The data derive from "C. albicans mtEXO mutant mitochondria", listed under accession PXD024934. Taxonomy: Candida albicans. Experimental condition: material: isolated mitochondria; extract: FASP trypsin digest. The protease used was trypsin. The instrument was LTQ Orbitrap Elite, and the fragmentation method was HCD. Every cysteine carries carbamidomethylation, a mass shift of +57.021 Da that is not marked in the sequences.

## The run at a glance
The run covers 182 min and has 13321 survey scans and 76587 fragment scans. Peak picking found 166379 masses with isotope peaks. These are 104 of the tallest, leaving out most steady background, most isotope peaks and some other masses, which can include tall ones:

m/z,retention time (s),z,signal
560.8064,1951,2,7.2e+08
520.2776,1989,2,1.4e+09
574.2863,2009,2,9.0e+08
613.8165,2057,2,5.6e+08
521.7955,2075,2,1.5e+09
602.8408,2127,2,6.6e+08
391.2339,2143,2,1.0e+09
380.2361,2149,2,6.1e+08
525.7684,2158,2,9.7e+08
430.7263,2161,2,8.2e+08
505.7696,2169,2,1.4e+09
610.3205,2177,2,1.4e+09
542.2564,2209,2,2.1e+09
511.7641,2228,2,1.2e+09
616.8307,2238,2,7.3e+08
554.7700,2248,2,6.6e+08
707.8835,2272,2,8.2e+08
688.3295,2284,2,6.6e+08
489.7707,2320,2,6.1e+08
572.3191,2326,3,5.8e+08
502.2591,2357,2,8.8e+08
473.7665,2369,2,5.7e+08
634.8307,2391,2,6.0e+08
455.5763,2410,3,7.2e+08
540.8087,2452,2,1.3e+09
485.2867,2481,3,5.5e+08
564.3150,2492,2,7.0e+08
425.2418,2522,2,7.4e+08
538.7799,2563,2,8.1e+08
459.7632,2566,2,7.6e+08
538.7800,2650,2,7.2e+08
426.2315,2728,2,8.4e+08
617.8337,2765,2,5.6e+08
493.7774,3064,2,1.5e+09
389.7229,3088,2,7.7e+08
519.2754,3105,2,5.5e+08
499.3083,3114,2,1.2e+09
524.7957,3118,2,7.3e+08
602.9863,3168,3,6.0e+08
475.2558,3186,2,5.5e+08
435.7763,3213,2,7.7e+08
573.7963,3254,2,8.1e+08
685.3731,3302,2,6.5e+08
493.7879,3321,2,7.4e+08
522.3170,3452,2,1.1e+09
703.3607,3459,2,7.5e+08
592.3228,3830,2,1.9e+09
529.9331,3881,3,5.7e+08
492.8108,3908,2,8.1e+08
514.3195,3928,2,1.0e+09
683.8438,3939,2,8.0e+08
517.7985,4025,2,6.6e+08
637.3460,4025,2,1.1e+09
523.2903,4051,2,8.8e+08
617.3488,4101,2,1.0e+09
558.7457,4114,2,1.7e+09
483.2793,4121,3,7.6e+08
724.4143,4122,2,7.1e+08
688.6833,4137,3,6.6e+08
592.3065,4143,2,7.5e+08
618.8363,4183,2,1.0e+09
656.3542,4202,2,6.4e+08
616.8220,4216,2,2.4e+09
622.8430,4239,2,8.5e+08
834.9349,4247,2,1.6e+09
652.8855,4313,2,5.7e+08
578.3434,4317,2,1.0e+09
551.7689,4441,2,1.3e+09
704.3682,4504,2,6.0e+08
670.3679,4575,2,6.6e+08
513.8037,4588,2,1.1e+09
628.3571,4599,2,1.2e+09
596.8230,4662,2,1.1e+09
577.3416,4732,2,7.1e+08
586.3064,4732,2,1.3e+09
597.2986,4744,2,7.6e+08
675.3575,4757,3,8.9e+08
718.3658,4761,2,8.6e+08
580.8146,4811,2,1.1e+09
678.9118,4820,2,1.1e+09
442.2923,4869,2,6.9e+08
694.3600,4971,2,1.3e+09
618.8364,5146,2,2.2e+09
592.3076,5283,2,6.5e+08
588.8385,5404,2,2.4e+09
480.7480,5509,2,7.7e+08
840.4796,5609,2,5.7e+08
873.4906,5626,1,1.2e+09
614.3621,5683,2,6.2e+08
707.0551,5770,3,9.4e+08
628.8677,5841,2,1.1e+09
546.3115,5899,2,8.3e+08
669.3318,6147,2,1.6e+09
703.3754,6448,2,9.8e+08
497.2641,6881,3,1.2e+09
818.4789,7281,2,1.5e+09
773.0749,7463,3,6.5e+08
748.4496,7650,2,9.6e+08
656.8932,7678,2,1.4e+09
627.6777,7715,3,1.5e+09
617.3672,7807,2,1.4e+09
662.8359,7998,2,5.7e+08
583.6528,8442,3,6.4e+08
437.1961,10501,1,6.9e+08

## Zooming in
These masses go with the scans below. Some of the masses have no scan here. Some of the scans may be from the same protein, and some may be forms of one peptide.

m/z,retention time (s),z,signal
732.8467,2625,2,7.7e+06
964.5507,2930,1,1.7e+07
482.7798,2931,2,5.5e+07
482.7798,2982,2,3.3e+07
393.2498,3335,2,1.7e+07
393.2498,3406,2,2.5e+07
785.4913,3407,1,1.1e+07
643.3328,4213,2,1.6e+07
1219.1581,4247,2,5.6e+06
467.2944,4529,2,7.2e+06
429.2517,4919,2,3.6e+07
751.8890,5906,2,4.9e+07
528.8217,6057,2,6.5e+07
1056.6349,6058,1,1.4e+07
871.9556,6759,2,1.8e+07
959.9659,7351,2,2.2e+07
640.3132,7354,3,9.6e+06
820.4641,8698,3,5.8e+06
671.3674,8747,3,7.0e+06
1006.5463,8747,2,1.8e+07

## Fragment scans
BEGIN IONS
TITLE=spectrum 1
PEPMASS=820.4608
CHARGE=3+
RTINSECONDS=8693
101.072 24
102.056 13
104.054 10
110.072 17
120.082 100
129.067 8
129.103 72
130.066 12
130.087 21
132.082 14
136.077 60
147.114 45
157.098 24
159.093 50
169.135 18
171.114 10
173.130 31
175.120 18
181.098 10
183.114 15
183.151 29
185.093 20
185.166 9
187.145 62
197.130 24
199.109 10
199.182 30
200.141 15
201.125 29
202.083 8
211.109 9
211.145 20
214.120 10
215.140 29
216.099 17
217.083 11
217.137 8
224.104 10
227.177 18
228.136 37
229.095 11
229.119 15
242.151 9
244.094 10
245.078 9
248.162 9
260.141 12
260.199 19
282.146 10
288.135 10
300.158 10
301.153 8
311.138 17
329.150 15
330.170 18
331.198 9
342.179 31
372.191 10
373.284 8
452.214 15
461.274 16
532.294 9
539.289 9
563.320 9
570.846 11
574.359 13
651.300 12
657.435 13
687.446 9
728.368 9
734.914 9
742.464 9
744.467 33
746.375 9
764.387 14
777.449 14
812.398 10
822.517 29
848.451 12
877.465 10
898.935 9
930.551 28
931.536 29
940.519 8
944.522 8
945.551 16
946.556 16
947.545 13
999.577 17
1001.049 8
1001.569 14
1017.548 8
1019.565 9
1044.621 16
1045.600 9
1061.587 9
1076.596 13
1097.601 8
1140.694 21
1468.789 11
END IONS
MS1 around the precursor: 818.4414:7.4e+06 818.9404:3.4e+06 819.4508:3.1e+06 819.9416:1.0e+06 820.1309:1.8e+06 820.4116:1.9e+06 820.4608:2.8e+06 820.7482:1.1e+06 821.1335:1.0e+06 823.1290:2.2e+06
Peak identities: 147.114 -> y1; 260.199 -> y2; 373.284 -> y3; 187.145 -> y3++; 657.435 -> y6; 744.467 -> y7; 930.551 -> y8; 1140.694 -> y10; 570.846 -> y10++; 734.914 -> y14++; 1017.548 -> y19++; 227.177 -> b2; 877.465 -> b8; 129.103 -> y1-H2O; 130.087 -> y1-NH3; 199.182 -> a2; 282.146 -> int PTT-H2O; 300.158 -> int PTT; 329.150 -> int PSGS; 372.191 -> int SGQV; 539.289 -> int PSGSPL; 651.300 -> int PTTSTY; 101.072 -> imm(Q); 136.077 -> imm(Y); 159.093 -> imm(W)
Sequences that fit:
1) LLPTTSTYLPSGSPLWSGQVLIK picked at isotope +1 (99%)

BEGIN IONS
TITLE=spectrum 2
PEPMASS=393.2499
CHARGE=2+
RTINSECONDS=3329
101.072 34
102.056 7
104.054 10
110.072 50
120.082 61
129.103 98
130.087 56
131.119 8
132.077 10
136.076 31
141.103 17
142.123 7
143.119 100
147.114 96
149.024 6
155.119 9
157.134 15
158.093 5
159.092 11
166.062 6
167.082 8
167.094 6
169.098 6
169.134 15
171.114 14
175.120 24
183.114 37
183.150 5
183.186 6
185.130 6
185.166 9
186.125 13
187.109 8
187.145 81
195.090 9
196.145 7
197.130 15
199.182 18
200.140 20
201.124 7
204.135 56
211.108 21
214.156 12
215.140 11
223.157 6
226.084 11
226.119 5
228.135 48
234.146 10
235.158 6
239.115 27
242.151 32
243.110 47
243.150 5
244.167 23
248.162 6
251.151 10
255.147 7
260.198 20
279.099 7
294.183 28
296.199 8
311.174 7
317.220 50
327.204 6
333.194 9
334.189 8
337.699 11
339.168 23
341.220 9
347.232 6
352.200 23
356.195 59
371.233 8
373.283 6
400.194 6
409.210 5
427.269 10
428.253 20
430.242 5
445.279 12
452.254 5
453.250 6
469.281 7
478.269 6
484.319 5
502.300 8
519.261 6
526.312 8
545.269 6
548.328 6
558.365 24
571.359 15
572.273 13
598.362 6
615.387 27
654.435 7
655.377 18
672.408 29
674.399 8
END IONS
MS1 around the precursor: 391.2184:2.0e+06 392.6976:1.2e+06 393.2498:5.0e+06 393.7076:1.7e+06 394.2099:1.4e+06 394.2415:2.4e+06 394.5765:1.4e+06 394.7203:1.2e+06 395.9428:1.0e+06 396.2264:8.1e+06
Peak identities: 147.114 -> y1; 204.135 -> y2; 317.220 -> y3; 445.279 -> y4; 558.365 -> y5; 672.408 -> y6; 228.135 -> b2; 341.220 -> b3; 469.281 -> b4; 129.103 -> y1-H2O; 130.087 -> y1-NH3; 186.125 -> y2-H2O; 187.109 -> y2-NH3; 427.269 -> y4-H2O; 428.253 -> y4-NH3; 655.377 -> y6-NH3; 211.108 -> b2-NH3; 452.254 -> b4-NH3; 200.140 -> a2; 356.195 -> int NLQ; 101.072 -> imm(Q)
Sequences that fit:
1) LNLQIGK (99%)

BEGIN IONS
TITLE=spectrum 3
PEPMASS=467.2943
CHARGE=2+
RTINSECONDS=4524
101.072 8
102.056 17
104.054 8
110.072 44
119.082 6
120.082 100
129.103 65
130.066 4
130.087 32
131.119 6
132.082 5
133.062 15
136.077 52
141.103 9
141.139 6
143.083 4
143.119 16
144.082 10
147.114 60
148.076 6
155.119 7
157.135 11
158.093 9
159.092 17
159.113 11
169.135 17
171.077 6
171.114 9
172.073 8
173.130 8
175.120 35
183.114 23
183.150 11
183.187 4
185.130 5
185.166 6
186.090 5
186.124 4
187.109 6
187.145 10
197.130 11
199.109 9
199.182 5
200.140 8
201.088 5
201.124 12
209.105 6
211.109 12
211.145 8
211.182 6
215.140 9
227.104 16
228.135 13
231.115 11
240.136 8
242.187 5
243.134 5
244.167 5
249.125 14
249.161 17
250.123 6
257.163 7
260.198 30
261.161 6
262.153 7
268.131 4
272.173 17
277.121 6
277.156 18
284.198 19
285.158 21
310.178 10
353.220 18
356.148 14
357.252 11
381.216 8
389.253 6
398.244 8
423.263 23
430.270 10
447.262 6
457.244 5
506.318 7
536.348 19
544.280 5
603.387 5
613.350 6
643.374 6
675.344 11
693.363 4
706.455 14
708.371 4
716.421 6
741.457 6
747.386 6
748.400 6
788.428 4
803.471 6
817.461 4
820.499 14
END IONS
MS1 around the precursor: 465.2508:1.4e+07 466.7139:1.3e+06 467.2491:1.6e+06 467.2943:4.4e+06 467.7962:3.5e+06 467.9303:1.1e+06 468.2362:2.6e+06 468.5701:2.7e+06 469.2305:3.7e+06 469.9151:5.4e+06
Peak identities: 147.114 -> y1; 260.198 -> y2; 423.263 -> y3; 536.348 -> y4; 706.455 -> y6; 820.499 -> y7; 228.135 -> b2; 285.158 -> b3; 398.244 -> b4; 129.103 -> y1-H2O; 130.087 -> y1-NH3; 242.187 -> y2-H2O; 803.471 -> y7-NH3; 211.109 -> b2-NH3; 268.131 -> b3-NH3; 381.216 -> b4-NH3; 200.140 -> a2; 257.163 -> a3; 284.198 -> int GII; 447.262 -> int GIIY; 136.077 -> imm(Y)
Sequences that fit:
1) LNGIIYIK (99%)

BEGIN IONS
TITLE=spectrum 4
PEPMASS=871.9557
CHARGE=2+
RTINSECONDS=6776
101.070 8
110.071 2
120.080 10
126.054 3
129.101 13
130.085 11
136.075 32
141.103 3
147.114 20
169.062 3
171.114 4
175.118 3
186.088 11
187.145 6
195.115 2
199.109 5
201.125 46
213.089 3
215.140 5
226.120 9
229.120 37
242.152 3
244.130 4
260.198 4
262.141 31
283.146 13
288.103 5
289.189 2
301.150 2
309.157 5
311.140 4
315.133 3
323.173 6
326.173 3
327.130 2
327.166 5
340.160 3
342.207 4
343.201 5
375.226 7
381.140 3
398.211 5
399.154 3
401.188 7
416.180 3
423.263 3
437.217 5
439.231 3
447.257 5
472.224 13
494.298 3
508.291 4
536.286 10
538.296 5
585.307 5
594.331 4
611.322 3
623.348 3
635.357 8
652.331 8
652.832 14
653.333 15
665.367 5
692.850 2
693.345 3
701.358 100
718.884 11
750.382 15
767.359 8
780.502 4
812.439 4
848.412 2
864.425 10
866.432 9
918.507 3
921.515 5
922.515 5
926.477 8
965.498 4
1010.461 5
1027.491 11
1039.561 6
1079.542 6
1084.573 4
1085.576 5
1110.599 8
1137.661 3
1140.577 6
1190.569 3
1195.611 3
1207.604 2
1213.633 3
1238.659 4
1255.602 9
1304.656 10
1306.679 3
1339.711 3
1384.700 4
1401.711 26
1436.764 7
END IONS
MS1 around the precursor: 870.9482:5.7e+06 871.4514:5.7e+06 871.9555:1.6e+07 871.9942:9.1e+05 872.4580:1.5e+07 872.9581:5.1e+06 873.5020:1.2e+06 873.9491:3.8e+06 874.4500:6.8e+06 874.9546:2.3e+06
Peak identities: 147.114 -> y1; 262.141 -> y2; 375.226 -> y3; 538.296 -> y4; 652.331 -> y5; 767.359 -> y6; 866.432 -> y7; 965.498 -> y8; 1079.542 -> y9; 1207.604 -> y10; 1304.656 -> y11; 652.832 -> y11++; 1401.711 -> y12; 701.358 -> y12++; 229.120 -> b2; 342.207 -> b3; 129.101 -> y1-H2O; 130.085 -> y1-NH3; 244.130 -> y2-H2O; 848.412 -> y7-H2O; 1190.569 -> y10-NH3; 692.850 -> y12-NH3++; 201.125 -> a2; 195.115 -> int PP; 226.120 -> int PQ; 323.173 -> int PPQ; 437.217 -> int PPQN; 439.231 -> int PQNV; 536.286 -> int PPQNV; 635.357 -> int PPQNVV; 653.333 -> int PQNVVD; 101.070 -> imm(Q); 136.075 -> imm(Y); 693.345 -> y12-NH3++ M+1
Sequences that fit:
1) DIIPPQNVVDNYIDK (99%)

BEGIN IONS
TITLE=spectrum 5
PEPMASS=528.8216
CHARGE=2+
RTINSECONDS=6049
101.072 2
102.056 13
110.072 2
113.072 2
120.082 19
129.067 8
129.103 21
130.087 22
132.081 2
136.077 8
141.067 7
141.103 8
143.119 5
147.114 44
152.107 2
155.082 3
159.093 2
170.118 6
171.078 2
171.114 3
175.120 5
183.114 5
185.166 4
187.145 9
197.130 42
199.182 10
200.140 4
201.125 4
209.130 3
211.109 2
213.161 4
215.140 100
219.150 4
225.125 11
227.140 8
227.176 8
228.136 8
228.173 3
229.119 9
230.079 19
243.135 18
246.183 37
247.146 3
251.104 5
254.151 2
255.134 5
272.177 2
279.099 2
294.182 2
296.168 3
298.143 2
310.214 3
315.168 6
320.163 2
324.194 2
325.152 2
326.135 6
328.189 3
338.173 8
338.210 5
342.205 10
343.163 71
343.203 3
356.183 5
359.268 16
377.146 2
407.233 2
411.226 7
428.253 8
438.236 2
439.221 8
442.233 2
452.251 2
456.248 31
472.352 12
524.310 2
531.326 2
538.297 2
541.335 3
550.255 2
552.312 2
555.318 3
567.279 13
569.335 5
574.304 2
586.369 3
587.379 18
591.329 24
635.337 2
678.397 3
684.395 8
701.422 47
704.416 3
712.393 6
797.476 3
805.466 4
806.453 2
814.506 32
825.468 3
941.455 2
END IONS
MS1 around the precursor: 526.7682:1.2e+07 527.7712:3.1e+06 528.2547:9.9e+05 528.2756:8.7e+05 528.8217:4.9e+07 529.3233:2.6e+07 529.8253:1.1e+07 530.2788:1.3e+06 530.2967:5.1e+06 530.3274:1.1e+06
Peak identities: 147.114 -> y1; 246.183 -> y2; 359.268 -> y3; 472.352 -> y4; 587.379 -> y5; 701.422 -> y6; 814.506 -> y7; 243.135 -> b2; 129.103 -> y1-H2O; 130.087 -> y1-NH3; 228.173 -> y2-H2O; 684.395 -> y6-NH3; 797.476 -> y7-NH3; 225.125 -> b2-H2O; 338.210 -> b3-H2O; 452.251 -> b4-H2O; 567.279 -> b5-H2O; 102.056 -> a1; 215.140 -> a2; 185.166 -> int IV-CO; 199.182 -> int LL-CO; 200.140 -> int LN-CO; 201.125 -> int DL-CO; 213.161 -> int IV; 227.176 -> int LL; 228.136 -> int LN; 229.119 -> int DL; 230.079 -> int ND; 342.205 -> int DLI; 343.163 -> int LND; 456.248 -> int LLND
Sequences that fit:
1) ELLNDLIVK (99%)

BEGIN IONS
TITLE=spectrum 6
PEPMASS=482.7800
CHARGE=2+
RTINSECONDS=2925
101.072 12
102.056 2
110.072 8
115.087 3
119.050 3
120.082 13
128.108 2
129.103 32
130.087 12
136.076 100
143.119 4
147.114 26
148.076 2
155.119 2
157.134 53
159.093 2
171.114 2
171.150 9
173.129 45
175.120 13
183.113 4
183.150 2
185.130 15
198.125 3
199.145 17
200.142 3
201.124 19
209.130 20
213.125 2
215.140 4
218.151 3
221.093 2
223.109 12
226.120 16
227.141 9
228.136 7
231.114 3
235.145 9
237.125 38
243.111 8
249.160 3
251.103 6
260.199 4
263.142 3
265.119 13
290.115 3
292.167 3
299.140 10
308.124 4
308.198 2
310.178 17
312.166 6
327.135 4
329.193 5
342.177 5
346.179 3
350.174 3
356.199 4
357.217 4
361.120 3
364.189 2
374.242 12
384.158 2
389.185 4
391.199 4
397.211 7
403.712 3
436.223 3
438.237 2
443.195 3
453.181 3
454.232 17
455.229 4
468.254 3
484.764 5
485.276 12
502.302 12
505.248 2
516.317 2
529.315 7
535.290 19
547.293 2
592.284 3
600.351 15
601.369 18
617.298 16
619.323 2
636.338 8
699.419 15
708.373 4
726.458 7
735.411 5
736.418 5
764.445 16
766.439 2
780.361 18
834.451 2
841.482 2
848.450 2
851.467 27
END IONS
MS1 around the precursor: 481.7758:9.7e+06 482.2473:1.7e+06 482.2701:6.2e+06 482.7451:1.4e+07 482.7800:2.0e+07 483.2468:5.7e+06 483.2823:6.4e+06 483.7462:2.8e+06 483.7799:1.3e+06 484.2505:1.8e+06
Peak identities: 147.114 -> y1; 260.199 -> y2; 374.242 -> y3; 502.302 -> y4; 601.369 -> y5; 851.467 -> y7; 201.124 -> b2; 364.189 -> b3; 129.103 -> y1-H2O; 130.087 -> y1-NH3; 357.217 -> y3-NH3; 485.276 -> y4-NH3; 183.113 -> b2-H2O; 346.179 -> b3-H2O; 173.129 -> a2; 342.177 -> int VQN; 350.174 -> int SYV; 391.199 -> int YVQ; 101.072 -> imm(Q); 136.076 -> imm(Y)
Sequences that fit:
1) ISYVQNLK (99%)
Probable second peptide in the scan: TYVASIPGR/2 at m/z 482.27, with 175.120 -> y1; 265.119 -> b2; 329.193 -> y3; 529.315 -> y5; 600.351 -> y6; 699.419 -> y7

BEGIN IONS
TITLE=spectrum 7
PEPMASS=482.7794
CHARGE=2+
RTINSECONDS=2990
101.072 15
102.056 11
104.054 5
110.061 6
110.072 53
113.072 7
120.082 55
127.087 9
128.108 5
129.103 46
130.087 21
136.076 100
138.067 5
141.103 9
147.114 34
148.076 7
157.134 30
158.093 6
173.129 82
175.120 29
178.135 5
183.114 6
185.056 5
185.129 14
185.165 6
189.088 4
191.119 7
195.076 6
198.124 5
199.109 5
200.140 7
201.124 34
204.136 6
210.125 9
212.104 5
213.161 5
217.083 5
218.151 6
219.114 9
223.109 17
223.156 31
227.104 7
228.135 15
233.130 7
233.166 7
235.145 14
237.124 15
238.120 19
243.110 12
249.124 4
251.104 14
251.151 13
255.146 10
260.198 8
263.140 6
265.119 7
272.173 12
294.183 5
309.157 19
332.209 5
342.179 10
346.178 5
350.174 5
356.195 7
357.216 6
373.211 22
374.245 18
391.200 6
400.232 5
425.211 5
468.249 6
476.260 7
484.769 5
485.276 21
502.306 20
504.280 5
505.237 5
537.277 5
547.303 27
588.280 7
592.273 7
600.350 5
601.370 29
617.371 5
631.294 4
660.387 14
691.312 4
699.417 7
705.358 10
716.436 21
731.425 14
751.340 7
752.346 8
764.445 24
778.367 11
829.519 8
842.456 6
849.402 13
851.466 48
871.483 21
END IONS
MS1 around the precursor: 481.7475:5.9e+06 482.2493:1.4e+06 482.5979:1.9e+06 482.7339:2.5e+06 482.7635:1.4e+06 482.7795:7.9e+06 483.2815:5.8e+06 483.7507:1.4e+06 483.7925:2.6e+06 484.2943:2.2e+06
Same precursor as scan 6. The peaks in common include scan 6's b2, y1, y2, y3, y4, y5 and y7.
Peak identities: 147.114 -> y1; 260.198 -> y2; 374.245 -> y3; 502.306 -> y4; 601.370 -> y5; 851.466 -> y7; 201.124 -> b2; 705.358 -> b6; 129.103 -> y1-H2O; 130.087 -> y1-NH3; 357.216 -> y3-NH3; 485.276 -> y4-NH3; 183.114 -> b2-H2O; 346.178 -> b3-H2O; 173.129 -> a2; 342.179 -> int VQN; 350.174 -> int SYV; 356.195 -> int QNL; 391.200 -> int YVQ; 101.072 -> imm(Q); 136.076 -> imm(Y)
Sequences that fit:
1) ISYVQNLK (99%)

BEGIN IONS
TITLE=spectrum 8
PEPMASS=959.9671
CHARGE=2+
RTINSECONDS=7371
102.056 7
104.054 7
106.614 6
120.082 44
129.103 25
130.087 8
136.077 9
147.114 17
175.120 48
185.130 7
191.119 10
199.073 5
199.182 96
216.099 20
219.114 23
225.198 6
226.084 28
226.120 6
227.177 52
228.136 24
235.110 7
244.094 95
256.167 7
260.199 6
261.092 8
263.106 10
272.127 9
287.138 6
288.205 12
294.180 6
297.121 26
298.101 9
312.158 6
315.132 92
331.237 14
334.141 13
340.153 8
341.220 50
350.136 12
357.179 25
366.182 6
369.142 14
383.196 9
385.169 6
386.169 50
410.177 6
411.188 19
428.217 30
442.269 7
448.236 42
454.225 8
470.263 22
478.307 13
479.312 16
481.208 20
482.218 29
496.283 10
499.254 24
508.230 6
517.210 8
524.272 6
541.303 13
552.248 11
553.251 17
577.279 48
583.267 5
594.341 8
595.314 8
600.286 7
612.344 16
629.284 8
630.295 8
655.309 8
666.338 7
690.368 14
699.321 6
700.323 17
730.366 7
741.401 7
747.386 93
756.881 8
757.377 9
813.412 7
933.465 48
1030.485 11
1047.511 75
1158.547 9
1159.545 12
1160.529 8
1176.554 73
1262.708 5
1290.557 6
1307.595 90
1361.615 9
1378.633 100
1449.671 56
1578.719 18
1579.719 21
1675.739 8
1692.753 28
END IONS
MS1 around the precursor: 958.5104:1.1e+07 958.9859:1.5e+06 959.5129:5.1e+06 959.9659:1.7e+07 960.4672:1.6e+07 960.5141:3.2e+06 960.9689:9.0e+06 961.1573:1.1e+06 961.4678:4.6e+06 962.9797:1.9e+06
Peak identities: 175.120 -> y1; 288.205 -> y2; 448.236 -> y3; 577.279 -> y4; 690.368 -> y5; 747.386 -> y6; 933.465 -> y7; 1047.511 -> y8; 1176.554 -> y9; 1307.595 -> y10; 1378.633 -> y11; 1449.671 -> y12; 1578.719 -> y13; 1692.753 -> y14; 227.177 -> b2; 341.220 -> b3; 470.263 -> b4; 541.303 -> b5; 612.344 -> b6; 730.366 -> y6-NH3; 1030.485 -> y8-NH3; 1158.547 -> y9-H2O; 1361.615 -> y11-NH3; 1675.739 -> y14-NH3; 524.272 -> b5-NH3; 595.314 -> b6-NH3; 199.182 -> a2; 442.269 -> a4; 216.099 -> int NE-CO; 226.084 -> int NE-H2O; 228.136 -> int IN; 244.094 -> int NE; 261.092 -> int ME; 272.127 -> int EAA; 297.121 -> int NEA-H2O; 315.132 -> int NEA; 357.179 -> int INE; 386.169 -> int NEAA; 428.217 -> int INEA; 102.056 -> imm(E); 104.054 -> imm(M); 1159.545 -> y9-H2O M+1; 1579.719 -> y13 M+1
Sequences that fit:
1) IINEAAMENWGIECIR (99%)

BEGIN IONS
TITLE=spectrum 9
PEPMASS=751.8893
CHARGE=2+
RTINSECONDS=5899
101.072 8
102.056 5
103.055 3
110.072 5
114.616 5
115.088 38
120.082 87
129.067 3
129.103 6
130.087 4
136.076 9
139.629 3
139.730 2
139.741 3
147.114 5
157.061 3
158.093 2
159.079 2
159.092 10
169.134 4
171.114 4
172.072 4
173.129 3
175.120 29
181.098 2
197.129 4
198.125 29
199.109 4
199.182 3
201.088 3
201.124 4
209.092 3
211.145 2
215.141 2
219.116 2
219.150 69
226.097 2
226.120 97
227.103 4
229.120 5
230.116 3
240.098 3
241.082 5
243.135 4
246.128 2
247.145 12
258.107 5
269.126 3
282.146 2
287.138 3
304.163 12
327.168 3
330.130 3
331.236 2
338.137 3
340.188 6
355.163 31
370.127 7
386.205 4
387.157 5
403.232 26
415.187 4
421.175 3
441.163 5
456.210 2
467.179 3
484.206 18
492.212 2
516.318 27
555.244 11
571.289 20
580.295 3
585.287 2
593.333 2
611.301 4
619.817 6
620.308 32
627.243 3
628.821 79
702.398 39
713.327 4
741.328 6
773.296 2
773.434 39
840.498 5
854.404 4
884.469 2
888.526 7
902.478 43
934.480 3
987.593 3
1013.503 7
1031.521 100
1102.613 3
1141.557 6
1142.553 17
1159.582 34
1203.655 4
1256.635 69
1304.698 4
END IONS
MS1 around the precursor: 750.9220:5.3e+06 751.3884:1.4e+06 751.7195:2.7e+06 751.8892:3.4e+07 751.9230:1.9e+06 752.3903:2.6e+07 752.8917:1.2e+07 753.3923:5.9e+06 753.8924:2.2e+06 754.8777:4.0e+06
Peak identities: 175.120 -> y1; 304.163 -> y2; 403.232 -> y3; 516.318 -> y4; 702.398 -> y5; 773.434 -> y6; 902.478 -> y7; 1031.521 -> y8; 1159.582 -> y9; 580.295 -> y9++; 1256.635 -> y10; 628.821 -> y10++; 247.145 -> b2; 158.093 -> y1-NH3; 287.138 -> y2-NH3; 386.205 -> y3-NH3; 884.469 -> y7-H2O; 1013.503 -> y8-H2O; 1142.553 -> y9-NH3; 571.289 -> y9-H2O++; 619.817 -> y10-H2O++; 620.308 -> y10-NH3++; 219.150 -> a2; 169.134 -> int VP-CO; 197.129 -> int VP; 198.125 -> int PQ-CO; 201.088 -> int EA; 201.124 -> int VE-CO; 226.120 -> int PQ; 229.120 -> int VE; 330.130 -> int EEA; 355.163 -> int PQE; 484.206 -> int PQEE; 555.244 -> int PQEEA; 741.328 -> int PQEEAW; 101.072 -> imm(Q); 102.056 -> imm(E); 120.082 -> imm(F); 159.092 -> imm(W)
Sequences that fit:
1) FVPQEEAWIVER (99%)

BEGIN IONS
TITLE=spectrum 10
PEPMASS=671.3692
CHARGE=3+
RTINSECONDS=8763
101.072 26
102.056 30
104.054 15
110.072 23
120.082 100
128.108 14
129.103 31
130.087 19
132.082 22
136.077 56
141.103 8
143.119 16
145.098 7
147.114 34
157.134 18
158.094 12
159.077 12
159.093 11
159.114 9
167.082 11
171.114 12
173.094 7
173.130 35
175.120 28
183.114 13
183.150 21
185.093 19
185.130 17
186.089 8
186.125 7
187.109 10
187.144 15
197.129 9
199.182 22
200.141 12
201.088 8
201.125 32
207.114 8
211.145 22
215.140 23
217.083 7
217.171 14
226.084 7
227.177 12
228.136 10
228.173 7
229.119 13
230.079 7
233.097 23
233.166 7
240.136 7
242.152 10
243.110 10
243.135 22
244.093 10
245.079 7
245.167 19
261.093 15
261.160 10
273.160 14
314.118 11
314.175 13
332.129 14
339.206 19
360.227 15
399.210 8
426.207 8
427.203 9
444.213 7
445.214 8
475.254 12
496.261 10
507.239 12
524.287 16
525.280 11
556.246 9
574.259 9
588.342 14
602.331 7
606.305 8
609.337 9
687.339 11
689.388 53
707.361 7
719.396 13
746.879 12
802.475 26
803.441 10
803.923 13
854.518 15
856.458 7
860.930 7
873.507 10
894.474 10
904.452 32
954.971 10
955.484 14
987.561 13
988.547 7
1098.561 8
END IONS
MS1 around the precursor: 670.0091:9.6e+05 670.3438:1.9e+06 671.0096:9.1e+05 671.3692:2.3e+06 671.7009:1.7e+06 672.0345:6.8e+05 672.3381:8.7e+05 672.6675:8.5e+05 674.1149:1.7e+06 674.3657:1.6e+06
Peak identities: 147.114 -> y1; 360.227 -> y3; 475.254 -> y4; 588.342 -> y5; 689.388 -> y6; 802.475 -> y7; 873.507 -> y8; 987.561 -> y9; 261.093 -> b2; 332.129 -> b3; 445.214 -> b4; 574.259 -> b5; 687.339 -> b6; 129.103 -> y1-H2O; 130.087 -> y1-NH3; 228.173 -> y2-H2O; 314.118 -> b3-H2O; 427.203 -> b4-H2O; 556.246 -> b5-H2O; 102.056 -> a1; 233.097 -> a2; 314.175 -> int ALE; 339.206 -> int PLQ; 444.213 -> int TLDN; 524.287 -> int PLQNA; 101.072 -> imm(Q); 104.054 -> imm(M)
Sequences that fit:
1) EMALELPLQNAITLDNVK (99%)

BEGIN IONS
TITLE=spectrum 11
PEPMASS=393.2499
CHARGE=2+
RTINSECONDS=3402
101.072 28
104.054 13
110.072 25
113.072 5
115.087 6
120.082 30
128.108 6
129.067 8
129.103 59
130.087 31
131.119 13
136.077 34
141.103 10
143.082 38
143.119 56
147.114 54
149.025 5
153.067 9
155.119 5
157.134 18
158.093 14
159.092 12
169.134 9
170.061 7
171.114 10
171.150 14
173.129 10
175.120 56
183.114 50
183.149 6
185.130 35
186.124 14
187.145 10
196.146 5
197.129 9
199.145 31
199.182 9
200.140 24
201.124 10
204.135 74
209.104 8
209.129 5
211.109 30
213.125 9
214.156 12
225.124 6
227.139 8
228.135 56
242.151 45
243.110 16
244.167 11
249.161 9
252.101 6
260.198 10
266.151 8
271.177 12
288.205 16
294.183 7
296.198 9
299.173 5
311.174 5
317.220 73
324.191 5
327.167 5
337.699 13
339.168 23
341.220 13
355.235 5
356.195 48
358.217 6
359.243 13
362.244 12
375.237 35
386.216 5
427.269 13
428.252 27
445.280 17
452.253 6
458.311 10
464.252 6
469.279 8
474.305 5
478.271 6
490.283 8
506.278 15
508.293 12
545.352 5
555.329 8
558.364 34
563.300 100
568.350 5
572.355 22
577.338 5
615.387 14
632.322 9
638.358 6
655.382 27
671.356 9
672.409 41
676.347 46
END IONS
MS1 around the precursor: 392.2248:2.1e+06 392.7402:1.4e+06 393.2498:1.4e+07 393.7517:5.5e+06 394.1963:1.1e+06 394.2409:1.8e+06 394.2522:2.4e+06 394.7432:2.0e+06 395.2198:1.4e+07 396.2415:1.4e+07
Same precursor as scan 2. Shared peaks include scan 2's b3, b4, y1, y2, y3, y4, y5 and y6.
Peak identities: 147.114 -> y1; 204.135 -> y2; 317.220 -> y3; 445.280 -> y4; 558.364 -> y5; 672.409 -> y6; 228.135 -> b2; 341.220 -> b3; 469.279 -> b4; 129.103 -> y1-H2O; 130.087 -> y1-NH3; 186.124 -> y2-H2O; 427.269 -> y4-H2O; 428.252 -> y4-NH3; 655.382 -> y6-NH3; 211.109 -> b2-NH3; 324.191 -> b3-NH3; 452.253 -> b4-NH3; 200.140 -> a2; 299.173 -> int QIG; 355.235 -> int LQI; 356.195 -> int NLQ; 101.072 -> imm(Q)
Sequences that fit:
1) LNLQIGK (99%)

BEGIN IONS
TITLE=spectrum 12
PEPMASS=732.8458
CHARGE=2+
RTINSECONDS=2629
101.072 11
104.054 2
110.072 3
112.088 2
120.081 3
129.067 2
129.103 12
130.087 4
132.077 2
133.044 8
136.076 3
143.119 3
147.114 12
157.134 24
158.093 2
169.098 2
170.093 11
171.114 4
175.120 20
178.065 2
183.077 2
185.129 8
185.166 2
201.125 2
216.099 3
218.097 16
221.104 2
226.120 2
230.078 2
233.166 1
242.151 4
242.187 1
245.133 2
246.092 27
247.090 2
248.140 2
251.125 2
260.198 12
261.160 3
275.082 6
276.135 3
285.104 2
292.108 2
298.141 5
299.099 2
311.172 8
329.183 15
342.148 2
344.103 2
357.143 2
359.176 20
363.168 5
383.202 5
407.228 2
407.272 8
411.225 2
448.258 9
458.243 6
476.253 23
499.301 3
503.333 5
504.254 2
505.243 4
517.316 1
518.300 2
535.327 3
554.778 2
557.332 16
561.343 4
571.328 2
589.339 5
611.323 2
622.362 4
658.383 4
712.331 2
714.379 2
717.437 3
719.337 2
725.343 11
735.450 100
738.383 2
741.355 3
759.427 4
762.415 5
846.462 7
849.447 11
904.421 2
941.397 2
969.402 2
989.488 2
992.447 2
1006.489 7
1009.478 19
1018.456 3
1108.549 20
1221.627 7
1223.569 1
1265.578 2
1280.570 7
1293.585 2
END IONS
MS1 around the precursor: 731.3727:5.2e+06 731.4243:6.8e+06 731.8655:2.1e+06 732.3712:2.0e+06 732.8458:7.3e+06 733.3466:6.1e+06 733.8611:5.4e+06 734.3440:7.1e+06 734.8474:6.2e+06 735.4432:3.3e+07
Peak identities: 147.114 -> y1; 260.198 -> y2; 557.332 -> y5; 658.383 -> y6; 759.427 -> y7; 846.462 -> y8; 1006.489 -> y9; 1280.570 -> y12; 185.129 -> b2; 242.151 -> b3; 129.103 -> y1-H2O; 130.087 -> y1-NH3; 242.187 -> y2-H2O; 157.134 -> a2; 133.044 -> imm(C(cam))
Sequences that fit:
1) AIGGCCSTTPAEIK (99%)

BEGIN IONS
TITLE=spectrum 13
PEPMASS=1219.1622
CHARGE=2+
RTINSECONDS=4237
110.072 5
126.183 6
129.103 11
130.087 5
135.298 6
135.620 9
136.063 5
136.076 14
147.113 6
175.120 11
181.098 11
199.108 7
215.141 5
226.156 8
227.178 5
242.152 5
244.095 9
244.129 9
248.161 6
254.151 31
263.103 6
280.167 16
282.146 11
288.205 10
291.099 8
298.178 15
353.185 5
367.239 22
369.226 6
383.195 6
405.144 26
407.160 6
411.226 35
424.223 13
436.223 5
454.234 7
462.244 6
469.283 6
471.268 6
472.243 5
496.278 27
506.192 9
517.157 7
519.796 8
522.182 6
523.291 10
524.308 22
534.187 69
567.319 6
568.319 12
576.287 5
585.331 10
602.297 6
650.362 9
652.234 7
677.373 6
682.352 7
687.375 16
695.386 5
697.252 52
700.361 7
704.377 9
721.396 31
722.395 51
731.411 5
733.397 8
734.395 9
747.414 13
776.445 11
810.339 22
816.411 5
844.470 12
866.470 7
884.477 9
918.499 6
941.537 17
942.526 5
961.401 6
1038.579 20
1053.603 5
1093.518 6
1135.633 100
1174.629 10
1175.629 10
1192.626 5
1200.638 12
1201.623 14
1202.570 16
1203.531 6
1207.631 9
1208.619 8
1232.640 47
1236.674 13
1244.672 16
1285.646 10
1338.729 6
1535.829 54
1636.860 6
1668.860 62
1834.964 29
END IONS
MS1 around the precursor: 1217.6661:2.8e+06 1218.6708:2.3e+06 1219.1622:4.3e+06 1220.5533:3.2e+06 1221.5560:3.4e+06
Peak identities: 175.120 -> y1; 369.226 -> y3; 650.362 -> y6; 747.414 -> y7; 844.470 -> y8; 941.537 -> y9; 1038.579 -> y10; 1135.633 -> y11; 1236.674 -> y12; 1535.829 -> y15; 1636.860 -> y16; 1834.964 -> y18; 227.178 -> b2; 1201.623 -> b12; 585.331 -> b6-H2O; 884.477 -> b9-H2O; 282.146 -> int PPS
Sequences that fit:
1) LLSSTTPTTPTTTPPPPPPPSPPR (99%)

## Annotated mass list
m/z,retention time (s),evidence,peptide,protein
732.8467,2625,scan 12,AIGGCCSTTPAEIK,SAM4
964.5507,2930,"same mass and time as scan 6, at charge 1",ISYVQNLK,SLP2
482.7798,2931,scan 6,ISYVQNLK,SLP2
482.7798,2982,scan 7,ISYVQNLK,SLP2
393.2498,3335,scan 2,LNLQIGK,SLP2
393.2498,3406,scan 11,LNLQIGK,SLP2
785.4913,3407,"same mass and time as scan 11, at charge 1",LNLQIGK,SLP2
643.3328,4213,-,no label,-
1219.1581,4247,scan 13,LLSSTTPTTPTTTPPPPPPPSPPR,SLP2
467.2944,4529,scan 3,LNGIIYIK,SLP2
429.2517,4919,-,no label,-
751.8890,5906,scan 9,FVPQEEAWIVER,SLP2
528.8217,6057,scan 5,ELLNDLIVK,SLP2
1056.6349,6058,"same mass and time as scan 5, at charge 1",ELLNDLIVK,SLP2
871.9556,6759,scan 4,DIIPPQNVVDNYIDK,SLP2
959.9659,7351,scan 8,IINEAAMENWGIECIR,SLP2
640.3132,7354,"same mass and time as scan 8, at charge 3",IINEAAMENWGIECIR,SLP2
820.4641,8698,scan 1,LLPTTSTYLPSGSPLWSGQVLIK picked at isotope +1,SAM4
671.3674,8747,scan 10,EMALELPLQNAITLDNVK,SLP2
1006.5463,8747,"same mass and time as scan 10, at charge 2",EMALELPLQNAITLDNVK,SLP2

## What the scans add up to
- Scans 1 and 12: 2 peptides of S-adenosylmethionine-homocysteine S-methyltransferase (SAM4, A0A1D8PEB0). These scans cover residues 26-48 and 290-303 of its 311 residues.
- Scans 2, 3, 4, 5, 6, 7, 8, 9, 10, 11 and 13: 9 peptides of Slp2p (SLP2, A0A1D8PIA6). These scans cover residues 31-54, 103-114, 136-161, 164-171, 197-203, 214-238 and 243-257 of its 263 residues.